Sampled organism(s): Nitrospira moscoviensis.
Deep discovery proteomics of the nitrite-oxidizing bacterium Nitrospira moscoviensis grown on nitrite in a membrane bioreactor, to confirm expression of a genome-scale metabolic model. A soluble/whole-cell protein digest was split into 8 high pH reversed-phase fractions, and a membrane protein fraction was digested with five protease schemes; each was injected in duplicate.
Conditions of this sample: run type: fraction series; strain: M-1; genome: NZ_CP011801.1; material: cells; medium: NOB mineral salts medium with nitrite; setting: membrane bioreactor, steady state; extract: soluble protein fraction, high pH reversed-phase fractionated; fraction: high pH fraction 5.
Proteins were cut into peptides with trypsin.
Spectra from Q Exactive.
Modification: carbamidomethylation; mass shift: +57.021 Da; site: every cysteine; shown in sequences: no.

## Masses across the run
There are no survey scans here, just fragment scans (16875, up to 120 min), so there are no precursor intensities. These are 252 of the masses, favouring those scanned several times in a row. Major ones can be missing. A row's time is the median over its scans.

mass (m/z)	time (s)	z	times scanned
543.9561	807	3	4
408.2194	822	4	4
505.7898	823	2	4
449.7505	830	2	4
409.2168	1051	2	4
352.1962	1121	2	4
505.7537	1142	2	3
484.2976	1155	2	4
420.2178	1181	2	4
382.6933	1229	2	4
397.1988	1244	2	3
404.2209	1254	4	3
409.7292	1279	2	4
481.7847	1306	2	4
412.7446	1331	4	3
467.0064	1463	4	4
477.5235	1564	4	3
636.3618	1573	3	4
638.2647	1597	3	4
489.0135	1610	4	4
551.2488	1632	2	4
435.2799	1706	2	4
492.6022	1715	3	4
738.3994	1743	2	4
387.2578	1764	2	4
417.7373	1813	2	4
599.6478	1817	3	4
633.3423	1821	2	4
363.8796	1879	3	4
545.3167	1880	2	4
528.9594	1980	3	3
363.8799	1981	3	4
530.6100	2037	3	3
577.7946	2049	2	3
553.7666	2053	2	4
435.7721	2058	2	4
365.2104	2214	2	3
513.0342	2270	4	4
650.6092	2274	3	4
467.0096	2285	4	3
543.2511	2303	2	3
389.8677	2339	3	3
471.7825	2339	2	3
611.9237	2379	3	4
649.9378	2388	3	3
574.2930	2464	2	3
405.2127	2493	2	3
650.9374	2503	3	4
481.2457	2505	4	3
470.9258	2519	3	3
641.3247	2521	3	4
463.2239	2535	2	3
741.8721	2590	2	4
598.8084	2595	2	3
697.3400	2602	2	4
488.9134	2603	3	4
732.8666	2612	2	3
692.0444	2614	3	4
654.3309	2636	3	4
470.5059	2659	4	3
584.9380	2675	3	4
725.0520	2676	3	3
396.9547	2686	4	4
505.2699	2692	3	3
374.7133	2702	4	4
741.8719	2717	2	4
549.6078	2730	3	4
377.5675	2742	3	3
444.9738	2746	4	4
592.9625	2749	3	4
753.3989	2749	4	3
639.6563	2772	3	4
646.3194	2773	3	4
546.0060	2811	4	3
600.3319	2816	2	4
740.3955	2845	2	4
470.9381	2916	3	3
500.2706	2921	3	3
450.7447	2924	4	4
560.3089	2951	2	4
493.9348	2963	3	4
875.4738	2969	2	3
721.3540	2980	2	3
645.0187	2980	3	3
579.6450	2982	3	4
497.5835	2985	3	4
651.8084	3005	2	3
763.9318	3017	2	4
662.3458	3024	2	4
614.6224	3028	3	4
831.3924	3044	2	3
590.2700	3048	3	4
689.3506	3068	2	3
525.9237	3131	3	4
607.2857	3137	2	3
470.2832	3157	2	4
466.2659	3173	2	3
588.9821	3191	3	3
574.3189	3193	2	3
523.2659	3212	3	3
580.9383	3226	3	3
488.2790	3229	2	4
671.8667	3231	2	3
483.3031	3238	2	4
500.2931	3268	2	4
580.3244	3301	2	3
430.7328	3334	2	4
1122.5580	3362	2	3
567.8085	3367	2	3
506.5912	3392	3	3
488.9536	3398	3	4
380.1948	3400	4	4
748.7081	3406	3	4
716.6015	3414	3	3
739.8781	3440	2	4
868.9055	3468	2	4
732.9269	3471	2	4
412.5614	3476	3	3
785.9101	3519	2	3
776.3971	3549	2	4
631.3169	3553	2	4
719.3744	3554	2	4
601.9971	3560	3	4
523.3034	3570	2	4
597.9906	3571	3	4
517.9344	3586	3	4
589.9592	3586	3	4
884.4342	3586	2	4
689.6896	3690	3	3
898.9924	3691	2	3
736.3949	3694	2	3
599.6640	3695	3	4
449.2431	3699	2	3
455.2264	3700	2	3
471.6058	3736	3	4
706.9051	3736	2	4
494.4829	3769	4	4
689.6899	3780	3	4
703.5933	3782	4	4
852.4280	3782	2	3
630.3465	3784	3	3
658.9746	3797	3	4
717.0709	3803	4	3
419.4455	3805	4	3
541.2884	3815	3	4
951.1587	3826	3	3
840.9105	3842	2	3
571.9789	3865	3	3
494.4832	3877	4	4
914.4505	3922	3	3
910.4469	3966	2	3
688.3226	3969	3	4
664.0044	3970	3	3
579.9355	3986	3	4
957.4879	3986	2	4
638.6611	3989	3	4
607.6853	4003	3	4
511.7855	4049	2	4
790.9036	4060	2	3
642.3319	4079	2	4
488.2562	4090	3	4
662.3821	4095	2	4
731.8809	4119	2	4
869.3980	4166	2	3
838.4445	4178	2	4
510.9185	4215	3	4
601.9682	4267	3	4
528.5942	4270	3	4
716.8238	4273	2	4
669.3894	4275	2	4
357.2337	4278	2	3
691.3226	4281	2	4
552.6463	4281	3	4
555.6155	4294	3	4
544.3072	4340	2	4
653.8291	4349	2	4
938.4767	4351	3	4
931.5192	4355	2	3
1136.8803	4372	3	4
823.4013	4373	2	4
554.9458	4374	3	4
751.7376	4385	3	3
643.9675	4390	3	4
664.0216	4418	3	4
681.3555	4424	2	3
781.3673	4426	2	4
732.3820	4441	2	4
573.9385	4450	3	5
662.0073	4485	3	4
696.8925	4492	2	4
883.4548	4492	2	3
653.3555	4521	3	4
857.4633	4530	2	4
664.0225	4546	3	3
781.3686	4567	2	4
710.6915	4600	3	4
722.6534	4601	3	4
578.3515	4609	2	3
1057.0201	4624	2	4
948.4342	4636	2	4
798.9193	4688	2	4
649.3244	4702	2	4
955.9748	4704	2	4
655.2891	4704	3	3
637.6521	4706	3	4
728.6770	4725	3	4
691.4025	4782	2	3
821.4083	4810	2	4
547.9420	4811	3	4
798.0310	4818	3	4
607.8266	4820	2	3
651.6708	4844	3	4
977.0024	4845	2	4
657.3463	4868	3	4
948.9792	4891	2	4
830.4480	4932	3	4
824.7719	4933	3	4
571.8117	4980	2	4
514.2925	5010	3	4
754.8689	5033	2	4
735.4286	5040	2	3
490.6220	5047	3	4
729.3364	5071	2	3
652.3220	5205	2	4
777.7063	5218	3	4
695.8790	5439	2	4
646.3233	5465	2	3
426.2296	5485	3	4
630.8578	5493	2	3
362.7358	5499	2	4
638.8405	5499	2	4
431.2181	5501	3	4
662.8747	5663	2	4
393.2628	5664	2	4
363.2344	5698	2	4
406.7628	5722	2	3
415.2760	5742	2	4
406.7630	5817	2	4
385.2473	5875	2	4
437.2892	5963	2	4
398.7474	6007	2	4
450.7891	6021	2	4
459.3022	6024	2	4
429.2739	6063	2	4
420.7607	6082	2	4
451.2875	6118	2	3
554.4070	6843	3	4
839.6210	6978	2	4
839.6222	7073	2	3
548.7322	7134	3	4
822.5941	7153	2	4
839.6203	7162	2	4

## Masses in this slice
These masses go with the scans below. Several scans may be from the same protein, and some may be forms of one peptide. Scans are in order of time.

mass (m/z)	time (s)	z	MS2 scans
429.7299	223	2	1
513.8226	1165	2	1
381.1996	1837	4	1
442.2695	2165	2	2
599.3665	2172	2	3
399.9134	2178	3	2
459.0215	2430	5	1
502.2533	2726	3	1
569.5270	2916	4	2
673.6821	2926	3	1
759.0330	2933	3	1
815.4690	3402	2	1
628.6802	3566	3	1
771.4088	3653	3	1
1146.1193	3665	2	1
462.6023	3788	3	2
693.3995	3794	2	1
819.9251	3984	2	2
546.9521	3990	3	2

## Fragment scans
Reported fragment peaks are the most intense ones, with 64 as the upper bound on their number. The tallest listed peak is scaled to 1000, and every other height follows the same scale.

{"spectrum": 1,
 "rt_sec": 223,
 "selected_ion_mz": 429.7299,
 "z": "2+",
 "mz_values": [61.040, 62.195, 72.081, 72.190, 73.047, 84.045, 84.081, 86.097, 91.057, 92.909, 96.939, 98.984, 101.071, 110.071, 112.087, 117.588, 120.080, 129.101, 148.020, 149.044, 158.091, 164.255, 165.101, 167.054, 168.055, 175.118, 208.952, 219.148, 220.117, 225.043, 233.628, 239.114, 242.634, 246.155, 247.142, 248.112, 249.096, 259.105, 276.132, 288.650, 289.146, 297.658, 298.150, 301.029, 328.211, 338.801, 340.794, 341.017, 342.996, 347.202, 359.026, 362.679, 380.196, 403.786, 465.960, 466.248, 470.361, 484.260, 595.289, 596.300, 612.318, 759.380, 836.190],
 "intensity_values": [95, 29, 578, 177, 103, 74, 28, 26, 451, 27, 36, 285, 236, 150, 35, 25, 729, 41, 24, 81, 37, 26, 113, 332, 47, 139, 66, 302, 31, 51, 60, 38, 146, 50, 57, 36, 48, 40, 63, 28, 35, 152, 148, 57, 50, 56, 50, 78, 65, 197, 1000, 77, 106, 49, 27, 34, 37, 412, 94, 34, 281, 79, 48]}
Assigned peaks:
- V immonium, 72.081
- Q-NH3 immonium, 84.045
- Q immonium, 101.071
- H immonium, 110.071
- R-NH3 immonium, 112.087
- F immonium, 120.080
- y1-NH3, 158.091
- y1, 175.118
- a2, 219.148
- y4-H2O²⁺, 233.628
- HT internal, 239.114
- y4²⁺, 242.634
- y2, 246.155
- b2, 247.142
- FQ internal, 276.132
- y5-H2O²⁺, 297.658
- b5-H2O²⁺, 298.150
- y3, 347.202
- y6²⁺, 380.196
- y4-H2O, 466.248
- y4, 484.260
- y5, 612.318
- y6, 759.380
Candidate sequences:
1. VFQHTAR | almost certain, 99%
From: Bifunctional purine biosynthesis protein PurH (purH, A0A0K2GBZ2)

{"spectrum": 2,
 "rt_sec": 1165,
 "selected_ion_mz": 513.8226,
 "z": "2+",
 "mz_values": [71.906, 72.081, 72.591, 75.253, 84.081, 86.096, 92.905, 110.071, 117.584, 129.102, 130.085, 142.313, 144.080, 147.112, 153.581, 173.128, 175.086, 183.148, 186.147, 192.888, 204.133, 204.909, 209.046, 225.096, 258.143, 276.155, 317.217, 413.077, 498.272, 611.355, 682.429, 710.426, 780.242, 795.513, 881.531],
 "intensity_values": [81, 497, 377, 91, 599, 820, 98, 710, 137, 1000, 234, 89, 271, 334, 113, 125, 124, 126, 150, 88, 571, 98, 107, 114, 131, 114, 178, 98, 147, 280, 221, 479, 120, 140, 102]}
Assigned peaks:
- V immonium, 72.081
- K-NH3 immonium, 84.081
- L/I immonium, 86.096
- y1-H2O, 129.102
- y1-NH3, 130.085
- y1, 147.112
- y2, 204.133
- y3, 317.217
- b4, 498.272
- b5, 611.355
- a6, 682.429
- b6, 710.426
Candidate sequences:
1. RQNVIVIGK | almost certain, 99%
From: Large ribosomal subunit assembly factor BipA (bipA, A0A0K2GJ89)

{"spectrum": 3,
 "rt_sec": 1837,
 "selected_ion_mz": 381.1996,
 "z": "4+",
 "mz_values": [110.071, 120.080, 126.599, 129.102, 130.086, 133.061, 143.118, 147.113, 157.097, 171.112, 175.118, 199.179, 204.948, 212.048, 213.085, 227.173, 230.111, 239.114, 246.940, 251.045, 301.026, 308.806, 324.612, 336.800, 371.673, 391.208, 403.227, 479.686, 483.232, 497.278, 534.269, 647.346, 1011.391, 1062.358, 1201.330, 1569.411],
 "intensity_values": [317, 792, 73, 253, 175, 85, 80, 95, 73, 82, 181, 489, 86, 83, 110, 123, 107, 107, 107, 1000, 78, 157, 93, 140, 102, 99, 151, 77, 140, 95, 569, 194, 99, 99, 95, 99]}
Assigned peaks:
- H immonium, 110.071
- F immonium, 120.080
- y1-H2O, 129.102
- y1-NH3, 130.086
- y1, 147.113
- b2-NH3, 213.085
- b2, 230.111
- y7²⁺, 391.208
- y5, 497.278
Candidate sequences:
1. QTSPDIVFHAAAHK | highly likely, 90%
From: Putative polysaccharide biosynthesis protein EpsC (epsC, A0A0K2GFY8)

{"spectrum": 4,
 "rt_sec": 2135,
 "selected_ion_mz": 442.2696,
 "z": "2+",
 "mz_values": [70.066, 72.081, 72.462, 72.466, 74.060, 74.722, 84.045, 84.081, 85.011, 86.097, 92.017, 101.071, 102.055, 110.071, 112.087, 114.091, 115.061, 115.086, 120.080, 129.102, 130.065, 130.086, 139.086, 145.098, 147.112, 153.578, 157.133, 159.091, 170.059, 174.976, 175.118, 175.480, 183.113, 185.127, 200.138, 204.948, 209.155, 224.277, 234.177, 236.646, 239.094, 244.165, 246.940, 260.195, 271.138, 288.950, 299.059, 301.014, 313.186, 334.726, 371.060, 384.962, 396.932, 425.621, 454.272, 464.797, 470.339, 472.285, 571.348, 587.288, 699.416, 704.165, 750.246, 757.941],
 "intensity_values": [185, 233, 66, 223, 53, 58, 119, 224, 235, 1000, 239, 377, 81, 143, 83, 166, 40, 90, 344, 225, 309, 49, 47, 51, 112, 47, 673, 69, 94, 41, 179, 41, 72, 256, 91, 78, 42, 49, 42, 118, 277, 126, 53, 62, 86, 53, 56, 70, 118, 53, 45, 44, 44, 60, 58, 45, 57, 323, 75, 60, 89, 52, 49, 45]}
Assigned peaks:
- P immonium, 70.066
- V immonium, 72.081
- T immonium, 74.060
- Q-NH3 immonium, 84.045
- L/I immonium, 86.097
- Q immonium, 101.071
- R-NH3 immonium, 112.087
- a2, 157.133
- y1, 175.118
- b2, 185.127
- y4²⁺, 236.646
- b3, 313.186
- y4-H2O, 454.272
- y4, 472.285
- y5, 571.348
- y6, 699.416
Candidate sequences:
1. ALQVPTVR | highly likely, 95%
From: Bifunctional purine biosynthesis protein PurH (purH, A0A0K2GBZ2)

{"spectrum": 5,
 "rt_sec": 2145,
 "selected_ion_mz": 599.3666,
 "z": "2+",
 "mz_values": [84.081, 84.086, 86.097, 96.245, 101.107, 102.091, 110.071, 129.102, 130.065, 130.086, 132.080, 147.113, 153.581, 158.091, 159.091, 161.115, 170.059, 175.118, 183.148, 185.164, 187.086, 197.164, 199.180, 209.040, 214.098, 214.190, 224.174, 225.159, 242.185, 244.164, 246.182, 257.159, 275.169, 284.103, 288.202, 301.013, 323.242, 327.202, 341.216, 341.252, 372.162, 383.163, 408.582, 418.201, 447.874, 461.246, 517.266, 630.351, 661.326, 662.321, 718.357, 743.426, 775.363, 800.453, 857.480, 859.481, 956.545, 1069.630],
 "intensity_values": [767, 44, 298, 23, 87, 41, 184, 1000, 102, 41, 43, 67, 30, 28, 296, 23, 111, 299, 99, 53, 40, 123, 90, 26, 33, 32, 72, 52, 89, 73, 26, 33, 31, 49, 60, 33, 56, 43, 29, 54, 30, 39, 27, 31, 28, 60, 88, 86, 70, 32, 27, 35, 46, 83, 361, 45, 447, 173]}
Assigned peaks:
- K-NH3 immonium, 84.081
- L/I immonium, 86.097
- a1, 101.107
- y1-NH3, 158.091
- y1, 175.118
- a2, 214.190
- b2-H2O, 224.174
- b2-NH3, 225.159
- b2, 242.185
- b3-H2O, 323.242
- LVGG internal, 327.202
- IVQ internal, 341.216
- b3, 341.252
- y3, 418.201
- y4, 517.266
- y5, 630.351
- y6, 743.426
- y7, 800.453
- y8, 857.480
- y9, 956.545
- y10, 1069.630
Candidate sequences:
1. KLVGGLIVQDR | almost certain, 99%
From: Bifunctional purine biosynthesis protein PurH (purH, A0A0K2GBZ2)

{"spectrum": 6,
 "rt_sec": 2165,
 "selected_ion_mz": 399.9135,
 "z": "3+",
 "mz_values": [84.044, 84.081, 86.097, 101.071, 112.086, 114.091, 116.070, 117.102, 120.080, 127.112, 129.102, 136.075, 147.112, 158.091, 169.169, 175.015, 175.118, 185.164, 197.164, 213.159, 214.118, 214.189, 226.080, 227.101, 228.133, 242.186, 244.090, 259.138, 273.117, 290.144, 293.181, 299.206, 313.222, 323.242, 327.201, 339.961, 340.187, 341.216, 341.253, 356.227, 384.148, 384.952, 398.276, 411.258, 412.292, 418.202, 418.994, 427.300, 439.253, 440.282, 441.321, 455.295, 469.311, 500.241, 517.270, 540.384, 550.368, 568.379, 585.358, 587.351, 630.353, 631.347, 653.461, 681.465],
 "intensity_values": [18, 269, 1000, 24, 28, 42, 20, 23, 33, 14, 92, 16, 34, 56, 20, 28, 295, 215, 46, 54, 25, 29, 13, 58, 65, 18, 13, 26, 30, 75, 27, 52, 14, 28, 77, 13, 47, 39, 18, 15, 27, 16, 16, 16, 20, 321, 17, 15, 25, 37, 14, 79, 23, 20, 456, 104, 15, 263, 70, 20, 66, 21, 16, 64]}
The same neutral mass as scan 5, at another charge and at about the same time. Shared peaks include scan 5's b2, b3, y1, y3, y4 and y5.
Assigned peaks:
- Q-NH3 immonium, 84.044
- K-NH3 immonium, 84.081
- L/I immonium, 86.097
- Q immonium, 101.071
- R-NH3 immonium, 112.086
- y1-NH3, 158.091
- y1, 175.118
- LV-CO internal, 185.164
- LV internal, 213.159
- VGG internal, 214.118
- a2, 214.189
- VQ internal, 228.133
- b2, 242.186
- QD internal, 244.090
- y4²⁺, 259.138
- y2-NH3, 273.117
- y2, 290.144
- b3-H2O, 323.242
- LVGG internal, 327.201
- IVQ internal, 341.216
- b3, 341.253
- b4, 398.276
- y3, 418.202
- a5, 427.300
- b5, 455.295
- y4-NH3, 500.241
- y4, 517.270
- a6, 540.384
- b6-H2O, 550.368
- b6, 568.379
- y5, 630.353
- b7, 681.465
Candidate sequences:
1. KLVGGLIVQDR | almost certain, 99%
From: Bifunctional purine biosynthesis protein PurH (purH, A0A0K2GBZ2)

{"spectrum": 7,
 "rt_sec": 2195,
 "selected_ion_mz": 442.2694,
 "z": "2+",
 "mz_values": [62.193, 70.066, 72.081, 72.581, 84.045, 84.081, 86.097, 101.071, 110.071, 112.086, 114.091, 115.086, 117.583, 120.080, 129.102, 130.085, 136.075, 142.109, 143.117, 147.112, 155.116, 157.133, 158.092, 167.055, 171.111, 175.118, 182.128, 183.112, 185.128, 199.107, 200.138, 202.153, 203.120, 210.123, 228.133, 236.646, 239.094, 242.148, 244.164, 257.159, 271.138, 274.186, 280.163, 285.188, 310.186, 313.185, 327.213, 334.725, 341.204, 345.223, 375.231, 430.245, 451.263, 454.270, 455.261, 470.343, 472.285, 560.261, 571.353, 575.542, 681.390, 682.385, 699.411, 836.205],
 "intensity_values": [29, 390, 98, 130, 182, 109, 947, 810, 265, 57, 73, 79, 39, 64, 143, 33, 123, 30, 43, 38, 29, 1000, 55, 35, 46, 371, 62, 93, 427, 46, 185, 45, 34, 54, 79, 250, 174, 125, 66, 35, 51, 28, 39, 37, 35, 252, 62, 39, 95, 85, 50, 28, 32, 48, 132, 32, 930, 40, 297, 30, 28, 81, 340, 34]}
The same precursor as scan 4. The peaks in common include that scan's b2, b3, y1, y4, y4²⁺, y5 and y6.
Assigned peaks:
- P immonium, 70.066
- V immonium, 72.081
- Q-NH3 immonium, 84.045
- L/I immonium, 86.097
- Q immonium, 101.071
- R-NH3 immonium, 112.086
- a2, 157.133
- y1-NH3, 158.092
- PT-CO internal, 171.111
- y1, 175.118
- b2, 185.128
- PT internal, 199.107
- y4-NH3²⁺, 228.133
- y4²⁺, 236.646
- LQ internal, 242.148
- y2-NH3, 257.159
- y2, 274.186
- a3, 285.188
- b3, 313.185
- y6-H2O²⁺, 341.204
- y3, 375.231
- y4-H2O, 454.270
- y4-NH3, 455.261
- y4, 472.285
- y5, 571.353
- y6-NH3, 682.385
- y6, 699.411
Candidate sequences:
1. ALQVPTVR | almost certain, 99%
From: Bifunctional purine biosynthesis protein PurH (purH, A0A0K2GBZ2)

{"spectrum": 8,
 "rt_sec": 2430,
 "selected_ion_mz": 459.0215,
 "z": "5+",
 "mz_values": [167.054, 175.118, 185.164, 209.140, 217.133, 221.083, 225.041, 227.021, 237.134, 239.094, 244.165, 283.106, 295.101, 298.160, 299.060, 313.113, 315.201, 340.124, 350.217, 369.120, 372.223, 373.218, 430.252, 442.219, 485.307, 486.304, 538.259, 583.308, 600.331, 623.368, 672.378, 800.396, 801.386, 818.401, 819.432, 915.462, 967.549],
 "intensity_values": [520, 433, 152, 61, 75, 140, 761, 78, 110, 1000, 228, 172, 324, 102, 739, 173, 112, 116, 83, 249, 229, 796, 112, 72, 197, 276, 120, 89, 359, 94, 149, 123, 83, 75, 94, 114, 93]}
Assigned peaks:
- y1, 175.118
- a2, 185.164
- HSD internal, 340.124
- b3, 350.217
- y3, 373.218
- y4, 486.304
- y9²⁺, 583.308
- y5, 623.368
- y7, 915.462
Candidate sequences:
1. LVHSDAGPSDM(ox)HLEYHIPTR | highly likely, 90%
From: Large ribosomal subunit assembly factor BipA (bipA, A0A0K2GJ89)

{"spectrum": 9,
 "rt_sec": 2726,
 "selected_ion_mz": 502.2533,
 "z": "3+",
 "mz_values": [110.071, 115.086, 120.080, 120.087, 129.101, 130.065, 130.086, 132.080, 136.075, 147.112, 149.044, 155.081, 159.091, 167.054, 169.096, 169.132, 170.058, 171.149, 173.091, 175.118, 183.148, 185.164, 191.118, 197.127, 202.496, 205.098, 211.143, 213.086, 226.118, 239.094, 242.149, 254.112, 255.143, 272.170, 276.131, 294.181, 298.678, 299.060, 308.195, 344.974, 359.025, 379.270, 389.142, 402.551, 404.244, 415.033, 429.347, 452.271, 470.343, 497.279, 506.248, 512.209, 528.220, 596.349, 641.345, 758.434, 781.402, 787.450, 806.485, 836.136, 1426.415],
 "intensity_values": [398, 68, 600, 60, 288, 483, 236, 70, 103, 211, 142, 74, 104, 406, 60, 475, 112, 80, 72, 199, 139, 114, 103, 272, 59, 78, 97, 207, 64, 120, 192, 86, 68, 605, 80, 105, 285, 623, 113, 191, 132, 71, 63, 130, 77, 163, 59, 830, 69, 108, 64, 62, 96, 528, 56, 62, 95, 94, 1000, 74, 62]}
Against scan 3, this peptide measures about 17.03 Da lighter. Shared peaks include that scan's y1 and y5. Shifted by that mass: that scan's b2 to 213.086.
Assigned peaks:
- H immonium, 110.071
- F immonium, 120.080
- y1-H2O, 129.101
- y1-NH3, 130.086
- y1, 147.112
- b2, 213.086
- y11³⁺, 402.551
- y5, 497.279
- y7, 781.402
Candidate sequences:
1. (pyro)-QTSPDIVFHAAAHK | highly likely, 90%
From: Putative polysaccharide biosynthesis protein EpsC (epsC, A0A0K2GFY8)

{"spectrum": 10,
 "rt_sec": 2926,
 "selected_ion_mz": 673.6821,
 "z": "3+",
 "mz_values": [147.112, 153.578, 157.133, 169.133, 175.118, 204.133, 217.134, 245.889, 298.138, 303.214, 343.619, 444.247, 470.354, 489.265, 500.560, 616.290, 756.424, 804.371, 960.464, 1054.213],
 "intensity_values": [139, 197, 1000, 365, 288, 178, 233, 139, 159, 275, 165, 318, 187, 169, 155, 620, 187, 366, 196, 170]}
Assigned peaks:
- y1, 147.112
- y2, 204.133
- b5, 489.265
- y6, 616.290
- b8, 756.424
- y8, 804.371
- y10, 960.464
Candidate sequences:
1. KATSTPVAVGFGVSTPEDAGK | highly likely, 90%
From: Tryptophan synthase alpha chain (trpA, A0A0K2GCL9)

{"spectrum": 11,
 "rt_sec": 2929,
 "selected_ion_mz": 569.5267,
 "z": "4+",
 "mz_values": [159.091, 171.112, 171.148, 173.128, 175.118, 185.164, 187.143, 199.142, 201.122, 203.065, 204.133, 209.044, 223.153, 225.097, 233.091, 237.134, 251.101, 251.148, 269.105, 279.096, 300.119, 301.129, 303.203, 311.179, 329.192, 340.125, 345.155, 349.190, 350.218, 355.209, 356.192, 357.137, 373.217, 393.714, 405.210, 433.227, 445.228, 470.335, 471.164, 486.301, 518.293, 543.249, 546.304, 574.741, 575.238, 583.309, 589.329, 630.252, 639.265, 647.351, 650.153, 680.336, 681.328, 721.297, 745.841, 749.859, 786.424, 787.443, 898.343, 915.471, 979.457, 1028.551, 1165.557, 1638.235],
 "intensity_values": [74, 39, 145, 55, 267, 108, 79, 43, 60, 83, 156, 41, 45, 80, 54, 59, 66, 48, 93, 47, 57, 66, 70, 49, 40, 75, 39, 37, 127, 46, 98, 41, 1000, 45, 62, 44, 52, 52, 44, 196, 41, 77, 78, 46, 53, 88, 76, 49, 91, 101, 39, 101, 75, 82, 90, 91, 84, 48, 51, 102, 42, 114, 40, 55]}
Compared with scan 8, this peptide measures about 15.99 Da lighter. Recurring here: that scan's b3, y1, y3, y4, y7 and y9²⁺.
Assigned peaks:
- y1, 175.118
- a2, 185.164
- SD internal, 203.065
- HL-CO internal, 223.153
- HS internal, 225.097
- VH internal, 237.134
- HL internal, 251.148
- MH internal, 269.105
- PSD internal, 300.119
- YH internal, 301.129
- HSD internal, 340.125
- b3, 350.218
- y3-H2O, 355.209
- y3-NH3, 356.192
- y3, 373.217
- y6²⁺, 393.714
- SDMH internal, 471.164
- y4, 486.301
- y9²⁺, 583.309
- b7, 680.336
- y12²⁺, 749.859
- y6, 786.424
- y7, 915.471
- b10, 979.457
- y8, 1028.551
Candidate sequences:
1. LVHSDAGPSDMHLEYHIPTR | almost certain, 99%
From: Large ribosomal subunit assembly factor BipA (bipA, A0A0K2GJ89)

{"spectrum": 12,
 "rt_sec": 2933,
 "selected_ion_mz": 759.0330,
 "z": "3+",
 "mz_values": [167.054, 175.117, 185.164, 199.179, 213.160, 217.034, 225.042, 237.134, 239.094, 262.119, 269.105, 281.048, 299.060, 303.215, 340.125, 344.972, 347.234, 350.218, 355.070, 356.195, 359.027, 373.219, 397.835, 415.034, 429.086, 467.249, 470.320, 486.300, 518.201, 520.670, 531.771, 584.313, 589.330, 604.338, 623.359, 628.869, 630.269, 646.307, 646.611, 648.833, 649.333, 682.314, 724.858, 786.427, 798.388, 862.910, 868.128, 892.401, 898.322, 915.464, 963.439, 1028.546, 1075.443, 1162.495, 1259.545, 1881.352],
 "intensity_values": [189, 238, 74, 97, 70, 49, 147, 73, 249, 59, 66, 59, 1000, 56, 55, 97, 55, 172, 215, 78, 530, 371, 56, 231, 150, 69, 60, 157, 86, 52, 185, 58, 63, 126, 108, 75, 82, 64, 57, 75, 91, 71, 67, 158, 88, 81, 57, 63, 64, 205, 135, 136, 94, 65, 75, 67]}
The same neutral mass as scan 11, in a different charge state and at about the same time. The peaks in common include scan 11's b3, y1, y3, y4, y6, y7 and y8.
Assigned peaks:
- y1, 175.117
- a2, 185.164
- b2, 213.160
- HSD internal, 340.125
- b3, 350.218
- y3-NH3, 356.195
- y3, 373.219
- y4, 486.300
- y5, 623.359
- y10²⁺, 648.833
- y10²⁺ iso1, 649.333
- y6, 786.427
- y13²⁺, 798.388
- y7, 915.464
- y17²⁺, 963.439
- y8, 1028.546
Candidate sequences:
1. LVHSDAGPSDMHLEYHIPTR | almost certain, 99%
From: Large ribosomal subunit assembly factor BipA (bipA, A0A0K2GJ89)

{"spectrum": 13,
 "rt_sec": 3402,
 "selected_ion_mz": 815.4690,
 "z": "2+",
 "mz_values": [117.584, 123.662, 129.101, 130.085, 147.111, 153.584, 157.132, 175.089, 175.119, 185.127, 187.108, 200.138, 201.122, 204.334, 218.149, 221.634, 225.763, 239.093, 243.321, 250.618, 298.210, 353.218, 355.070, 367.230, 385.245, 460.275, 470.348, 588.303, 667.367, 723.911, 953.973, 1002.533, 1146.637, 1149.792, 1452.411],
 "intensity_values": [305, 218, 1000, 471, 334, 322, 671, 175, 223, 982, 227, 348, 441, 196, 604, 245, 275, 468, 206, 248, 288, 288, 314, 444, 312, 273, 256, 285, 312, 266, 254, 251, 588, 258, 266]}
Assigned peaks:
- y1-H2O, 129.101
- y1-NH3, 130.085
- y1, 147.111
- a2, 157.132
- b2, 185.127
- SV internal, 187.108
- y2-H2O, 200.138
- y2-NH3, 201.122
- y2, 218.149
- b3, 298.210
- b4-H2O, 367.230
- b4, 385.245
- y4, 460.275
- y11, 1146.637
Candidate sequences:
1. ALISVSDKTGVVEIAK | highly likely, 90%
From: Bifunctional purine biosynthesis protein PurH (purH, A0A0K2GBZ2)

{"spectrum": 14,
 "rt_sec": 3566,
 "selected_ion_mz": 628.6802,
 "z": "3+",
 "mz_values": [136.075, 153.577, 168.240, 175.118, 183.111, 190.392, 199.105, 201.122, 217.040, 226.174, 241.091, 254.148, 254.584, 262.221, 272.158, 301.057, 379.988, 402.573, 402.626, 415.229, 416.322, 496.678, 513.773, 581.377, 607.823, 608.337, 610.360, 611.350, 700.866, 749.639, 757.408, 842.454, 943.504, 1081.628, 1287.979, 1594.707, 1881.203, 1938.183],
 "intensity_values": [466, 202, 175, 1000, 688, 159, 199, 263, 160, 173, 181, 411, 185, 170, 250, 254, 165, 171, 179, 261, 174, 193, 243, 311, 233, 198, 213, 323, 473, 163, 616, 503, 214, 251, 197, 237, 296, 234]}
Assigned peaks:
- Y immonium, 136.075
- y1, 175.118
- b2-H2O, 183.111
- b2, 201.122
- b3-H2O, 254.148
- b3, 272.158
- y5, 581.377
- y11²⁺, 607.823
- b14²⁺, 700.866
- y14²⁺, 757.408
- y16²⁺, 842.454
Candidate sequences:
1. VTAVLADRADGYAPPLVR | highly likely, 90%
From: threonine-phosphate decarboxylase (cobD, A0A0K2GBD4)

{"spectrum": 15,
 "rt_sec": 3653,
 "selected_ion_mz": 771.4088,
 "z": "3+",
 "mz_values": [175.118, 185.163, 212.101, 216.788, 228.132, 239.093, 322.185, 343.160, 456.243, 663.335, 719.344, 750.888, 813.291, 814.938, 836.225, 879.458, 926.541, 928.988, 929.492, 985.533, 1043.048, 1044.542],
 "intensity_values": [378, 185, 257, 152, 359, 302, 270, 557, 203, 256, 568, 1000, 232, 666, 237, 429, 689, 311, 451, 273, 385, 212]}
Assigned peaks:
- y1, 175.118
- b2, 228.132
- b3, 343.160
- b4, 456.243
- y15²⁺, 750.888
- y16²⁺, 814.938
- y17²⁺, 879.458
- y9, 926.541
- y18²⁺, 928.988
- y18²⁺ iso1, 929.492
- y19²⁺, 985.533
- y20²⁺, 1043.048
Candidate sequences:
1. VQDLVEKPSPAEAPSNLAVIGR + a sodium ion in place of a proton (+21.982 Da) (site open) | about even, 40%
From: UTP--glucose-1-phosphate uridylyltransferase (galU, A0A0K2GG59), if the peptide is right

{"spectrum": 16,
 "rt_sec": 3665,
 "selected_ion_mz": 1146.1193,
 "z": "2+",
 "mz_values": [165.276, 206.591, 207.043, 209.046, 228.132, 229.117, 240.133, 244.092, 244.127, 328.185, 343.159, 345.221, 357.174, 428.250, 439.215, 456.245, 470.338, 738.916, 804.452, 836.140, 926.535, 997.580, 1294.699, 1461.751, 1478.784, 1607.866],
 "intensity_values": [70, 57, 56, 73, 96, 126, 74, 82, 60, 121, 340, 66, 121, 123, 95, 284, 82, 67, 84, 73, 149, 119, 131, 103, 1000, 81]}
Assigned peaks:
- b2, 228.132
- DL internal, 229.117
- QD internal, 244.092
- DLV internal, 328.185
- b3, 343.159
- y3, 345.221
- QDL internal, 357.174
- a4, 428.250
- b4-NH3, 439.215
- b4, 456.245
- y9, 926.535
- y10, 997.580
- y13, 1294.699
- b14, 1461.751
- y15, 1478.784
Candidate sequences:
1. VQDLVEKPSPAEAPSNLAVIGR with an M+1 precursor | highly likely, 90%
From: UTP--glucose-1-phosphate uridylyltransferase (galU, A0A0K2GG59)

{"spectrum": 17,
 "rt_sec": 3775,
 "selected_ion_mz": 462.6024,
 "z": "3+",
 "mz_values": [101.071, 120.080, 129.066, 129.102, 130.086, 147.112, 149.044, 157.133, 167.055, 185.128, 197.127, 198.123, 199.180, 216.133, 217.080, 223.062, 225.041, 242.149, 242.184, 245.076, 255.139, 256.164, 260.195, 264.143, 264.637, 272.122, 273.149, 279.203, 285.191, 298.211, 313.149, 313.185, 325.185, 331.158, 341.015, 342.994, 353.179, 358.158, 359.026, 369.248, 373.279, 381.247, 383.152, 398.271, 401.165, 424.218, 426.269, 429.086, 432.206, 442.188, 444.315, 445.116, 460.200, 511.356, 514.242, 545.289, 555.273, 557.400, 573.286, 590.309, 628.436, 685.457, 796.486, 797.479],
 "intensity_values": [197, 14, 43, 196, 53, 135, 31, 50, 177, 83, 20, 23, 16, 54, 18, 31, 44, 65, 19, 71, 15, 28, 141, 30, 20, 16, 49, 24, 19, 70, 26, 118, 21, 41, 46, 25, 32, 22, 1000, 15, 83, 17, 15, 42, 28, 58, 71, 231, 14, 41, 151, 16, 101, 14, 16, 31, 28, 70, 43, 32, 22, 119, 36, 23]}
Assigned peaks:
- Q immonium, 101.071
- y1-H2O, 129.102
- y1-NH3, 130.086
- y1, 147.112
- b2-H2O, 198.123
- b2, 216.133
- GAI internal, 242.149
- y2-H2O, 242.184
- AIA internal, 256.164
- y2, 260.195
- y5²⁺, 279.203
- IAL internal, 298.211
- b3-H2O, 313.149
- GAIA internal, 313.185
- b3, 331.158
- DEL internal, 358.158
- AIAL internal, 369.248
- y3, 373.279
- a4, 432.206
- b4-H2O, 442.188
- y4, 444.315
- b4, 460.200
- a5, 545.289
- b5-H2O, 555.273
- y5, 557.400
- b5, 573.286
- y6, 628.436
- y7, 685.457
- y8-NH3, 796.486
Candidate sequences:
1. SKDELQGAIALLK | almost certain, 99%
From: Nucleotide-binding protein NITMOv2_0611 (NITMOv2_0611, A0A0K2G8W6)

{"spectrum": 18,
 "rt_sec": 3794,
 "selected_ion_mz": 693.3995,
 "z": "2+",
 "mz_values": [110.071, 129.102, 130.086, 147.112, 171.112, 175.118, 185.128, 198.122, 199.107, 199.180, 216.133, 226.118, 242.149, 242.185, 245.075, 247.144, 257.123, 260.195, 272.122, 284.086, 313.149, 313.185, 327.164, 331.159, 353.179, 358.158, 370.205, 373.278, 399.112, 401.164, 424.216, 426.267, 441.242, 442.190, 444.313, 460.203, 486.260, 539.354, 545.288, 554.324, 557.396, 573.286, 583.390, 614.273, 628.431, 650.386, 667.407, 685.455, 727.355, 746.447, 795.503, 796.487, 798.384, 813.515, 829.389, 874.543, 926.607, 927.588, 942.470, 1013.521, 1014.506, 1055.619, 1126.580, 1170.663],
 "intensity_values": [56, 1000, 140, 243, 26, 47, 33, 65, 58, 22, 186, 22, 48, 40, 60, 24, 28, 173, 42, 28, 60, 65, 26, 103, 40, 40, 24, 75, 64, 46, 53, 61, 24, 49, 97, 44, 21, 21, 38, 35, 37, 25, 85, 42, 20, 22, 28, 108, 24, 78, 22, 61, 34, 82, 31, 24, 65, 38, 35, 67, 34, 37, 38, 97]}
The same neutral mass as scan 17, at another charge and at about the same time. The peaks in common include scan 17's b5, y1, y2, y3, y4, y5, y6 and y7.
Assigned peaks:
- y1-H2O, 129.102
- y1-NH3, 130.086
- y1, 147.112
- AI internal, 185.128
- b2-H2O, 198.122
- b2-NH3, 199.107
- b2, 216.133
- LQ internal, 242.149
- y2-H2O, 242.185
- DE internal, 245.075
- QGA internal, 257.123
- y2, 260.195
- b3-H2O, 313.149
- GAIA internal, 313.185
- b3, 331.159
- DEL internal, 358.158
- LQGA internal, 370.205
- y3, 373.278
- b4-H2O, 442.190
- y4, 444.313
- b4, 460.203
- a5, 545.288
- y5, 557.396
- b5, 573.286
- y6, 628.431
- y7, 685.455
- y8-NH3, 796.487
- y8, 813.515
- b8, 829.389
- y9, 926.607
- b9, 942.470
- b10, 1013.521
- y11, 1170.663
Candidate sequences:
1. SKDELQGAIALLK | almost certain, 99%
From: Nucleotide-binding protein NITMOv2_0611 (NITMOv2_0611, A0A0K2G8W6)

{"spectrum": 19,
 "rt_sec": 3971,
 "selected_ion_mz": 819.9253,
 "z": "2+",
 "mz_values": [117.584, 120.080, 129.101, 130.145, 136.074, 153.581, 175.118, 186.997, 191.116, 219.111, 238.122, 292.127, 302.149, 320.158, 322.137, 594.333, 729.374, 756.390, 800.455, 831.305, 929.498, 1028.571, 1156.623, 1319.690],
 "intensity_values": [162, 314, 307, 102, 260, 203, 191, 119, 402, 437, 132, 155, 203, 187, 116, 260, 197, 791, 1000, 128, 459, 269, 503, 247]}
Assigned peaks:
- F immonium, 120.080
- Y immonium, 136.074
- y1, 175.118
- a2, 191.116
- b2, 219.111
- YGA internal, 292.127
- b3-H2O, 302.149
- b3, 320.158
- TYG internal, 322.137
- y8, 800.455
- y9, 929.498
- y10, 1028.571
- y12, 1156.623
- y13, 1319.690
Candidate sequences:
1. AFTYGAVEPALSGTVR | highly likely, 90%
From: Nucleotide-binding protein NITMOv2_0611 (NITMOv2_0611, A0A0K2G8W6)

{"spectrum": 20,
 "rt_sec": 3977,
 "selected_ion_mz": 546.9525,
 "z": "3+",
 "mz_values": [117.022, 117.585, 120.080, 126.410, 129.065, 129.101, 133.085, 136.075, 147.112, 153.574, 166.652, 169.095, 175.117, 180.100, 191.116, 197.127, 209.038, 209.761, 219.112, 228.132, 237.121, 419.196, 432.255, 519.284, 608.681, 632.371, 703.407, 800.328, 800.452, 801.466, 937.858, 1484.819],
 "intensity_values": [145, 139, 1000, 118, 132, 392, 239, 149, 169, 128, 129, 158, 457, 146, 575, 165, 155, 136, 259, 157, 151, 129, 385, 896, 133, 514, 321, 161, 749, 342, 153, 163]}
Same neutral mass as scan 19, at another charge and at about the same time. The peaks in common include scan 19's b2, y1 and y8.
Assigned peaks:
- F immonium, 120.080
- GA internal, 129.065
- Y immonium, 136.075
- PA internal, 169.095
- y1, 175.117
- a2, 191.116
- b2, 219.112
- GAV internal, 228.132
- y4, 432.255
- y5, 519.284
- y6, 632.371
- y7, 703.407
- y8, 800.452
Candidate sequences:
1. AFTYGAVEPALSGTVR | highly likely, 90%
From: Nucleotide-binding protein NITMOv2_0611 (NITMOv2_0611, A0A0K2G8W6)

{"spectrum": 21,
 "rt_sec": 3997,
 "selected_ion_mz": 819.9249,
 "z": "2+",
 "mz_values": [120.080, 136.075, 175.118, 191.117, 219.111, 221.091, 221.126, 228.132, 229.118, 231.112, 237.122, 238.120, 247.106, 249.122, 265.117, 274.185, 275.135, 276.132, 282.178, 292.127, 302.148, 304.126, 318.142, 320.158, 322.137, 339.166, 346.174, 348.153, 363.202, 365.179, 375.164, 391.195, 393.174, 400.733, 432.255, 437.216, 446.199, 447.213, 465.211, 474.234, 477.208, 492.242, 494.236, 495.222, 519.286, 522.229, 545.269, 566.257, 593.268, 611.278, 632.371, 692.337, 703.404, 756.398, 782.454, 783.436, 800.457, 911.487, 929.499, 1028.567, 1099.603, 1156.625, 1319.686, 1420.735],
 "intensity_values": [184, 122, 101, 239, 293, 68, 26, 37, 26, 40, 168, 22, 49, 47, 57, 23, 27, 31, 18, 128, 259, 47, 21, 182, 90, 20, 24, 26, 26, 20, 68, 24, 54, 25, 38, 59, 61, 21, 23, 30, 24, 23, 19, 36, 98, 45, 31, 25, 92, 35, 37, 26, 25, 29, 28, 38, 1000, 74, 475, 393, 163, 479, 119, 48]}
The same neutral mass as scan 20, at another charge and at about the same time. Recurring here: that scan's b2, y1, y4, y5, y6, y7 and y8.
Assigned peaks:
- F immonium, 120.080
- Y immonium, 136.075
- y1, 175.118
- a2, 191.117
- b2, 219.111
- YG internal, 221.091
- FT-CO internal, 221.126
- GAV internal, 228.132
- VE internal, 229.118
- FT-H2O internal, 231.112
- TY-CO internal, 237.122
- TY-H2O internal, 247.106
- FT internal, 249.122
- TY internal, 265.117
- y2, 274.185
- PAL internal, 282.178
- YGA internal, 292.127
- b3-H2O, 302.148
- TYG-H2O internal, 304.126
- b3, 320.158
- TYG internal, 322.137
- YGAV internal, 391.195
- TYGA internal, 393.174
- y8²⁺, 400.733
- y4, 432.255
- b4-H2O, 465.211
- y5, 519.286
- b5-H2O, 522.229
- b6-H2O, 593.268
- b6, 611.278
- y6, 632.371
- b7-H2O, 692.337
- y7, 703.404
- y8-H2O, 782.454
- y8-NH3, 783.436
- y8, 800.457
- y9-H2O, 911.487
- y9, 929.499
- y10, 1028.567
- y11, 1099.603
- y12, 1156.625
- y13, 1319.686
- y14, 1420.735
Candidate sequences:
1. AFTYGAVEPALSGTVR | almost certain, 99%
From: Nucleotide-binding protein NITMOv2_0611 (NITMOv2_0611, A0A0K2G8W6)

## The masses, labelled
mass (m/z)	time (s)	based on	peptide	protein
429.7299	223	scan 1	VFQHTAR	purH
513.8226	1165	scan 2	RQNVIVIGK	bipA
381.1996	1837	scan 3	QTSPDIVFHAAAHK	epsC
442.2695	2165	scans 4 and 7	ALQVPTVR	purH
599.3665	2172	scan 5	KLVGGLIVQDR	purH
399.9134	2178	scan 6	KLVGGLIVQDR	purH
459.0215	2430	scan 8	LVHSDAGPSDM(ox)HLEYHIPTR	bipA
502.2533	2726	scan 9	(pyro)-QTSPDIVFHAAAHK	epsC
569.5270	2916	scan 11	LVHSDAGPSDMHLEYHIPTR	bipA
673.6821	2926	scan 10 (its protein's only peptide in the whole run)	KATSTPVAVGFGVSTPEDAGK	trpA (rests on one peptide)
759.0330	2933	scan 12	LVHSDAGPSDMHLEYHIPTR	bipA
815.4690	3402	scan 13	ALISVSDKTGVVEIAK	purH
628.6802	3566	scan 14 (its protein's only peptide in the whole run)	VTAVLADRADGYAPPLVR	cobD (rests on one peptide)
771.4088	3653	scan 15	VQDLVEKPSPAEAPSNLAVIGR with a sodium ion in place of a proton (+21.982 Da); the site is not settled (only a guess)	galU, if the peptide is right
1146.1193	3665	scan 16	VQDLVEKPSPAEAPSNLAVIGR with an M+1 precursor	galU
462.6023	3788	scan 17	SKDELQGAIALLK	Nucleotide-binding protein NITMOv2_0611 (A0A0K2G8W6)
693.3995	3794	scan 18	SKDELQGAIALLK	Nucleotide-binding protein NITMOv2_0611 (A0A0K2G8W6)
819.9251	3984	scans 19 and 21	AFTYGAVEPALSGTVR	Nucleotide-binding protein NITMOv2_0611 (A0A0K2G8W6)
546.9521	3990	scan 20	AFTYGAVEPALSGTVR	Nucleotide-binding protein NITMOv2_0611 (A0A0K2G8W6)

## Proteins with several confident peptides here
- Scans 1, 4, 5, 6, 7 and 13: 4 peptides of Bifunctional purine biosynthesis protein PurH (purH, A0A0K2GBZ2). These scans cover residues 7-22, 176-182, 371-381 and 391-398 of its 517 residues.
- Scans 2, 8, 11 and 12: 2 peptides of Large ribosomal subunit assembly factor BipA (bipA, A0A0K2GJ89). These scans cover residues 243-251 and 440-459 of its 618 residues.
- Scans 17, 18, 19, 20 and 21: 2 peptides of Nucleotide-binding protein NITMOv2_0611 (NITMOv2_0611, A0A0K2G8W6). These scans cover residues 81-96 and 139-151 of its 165 residues.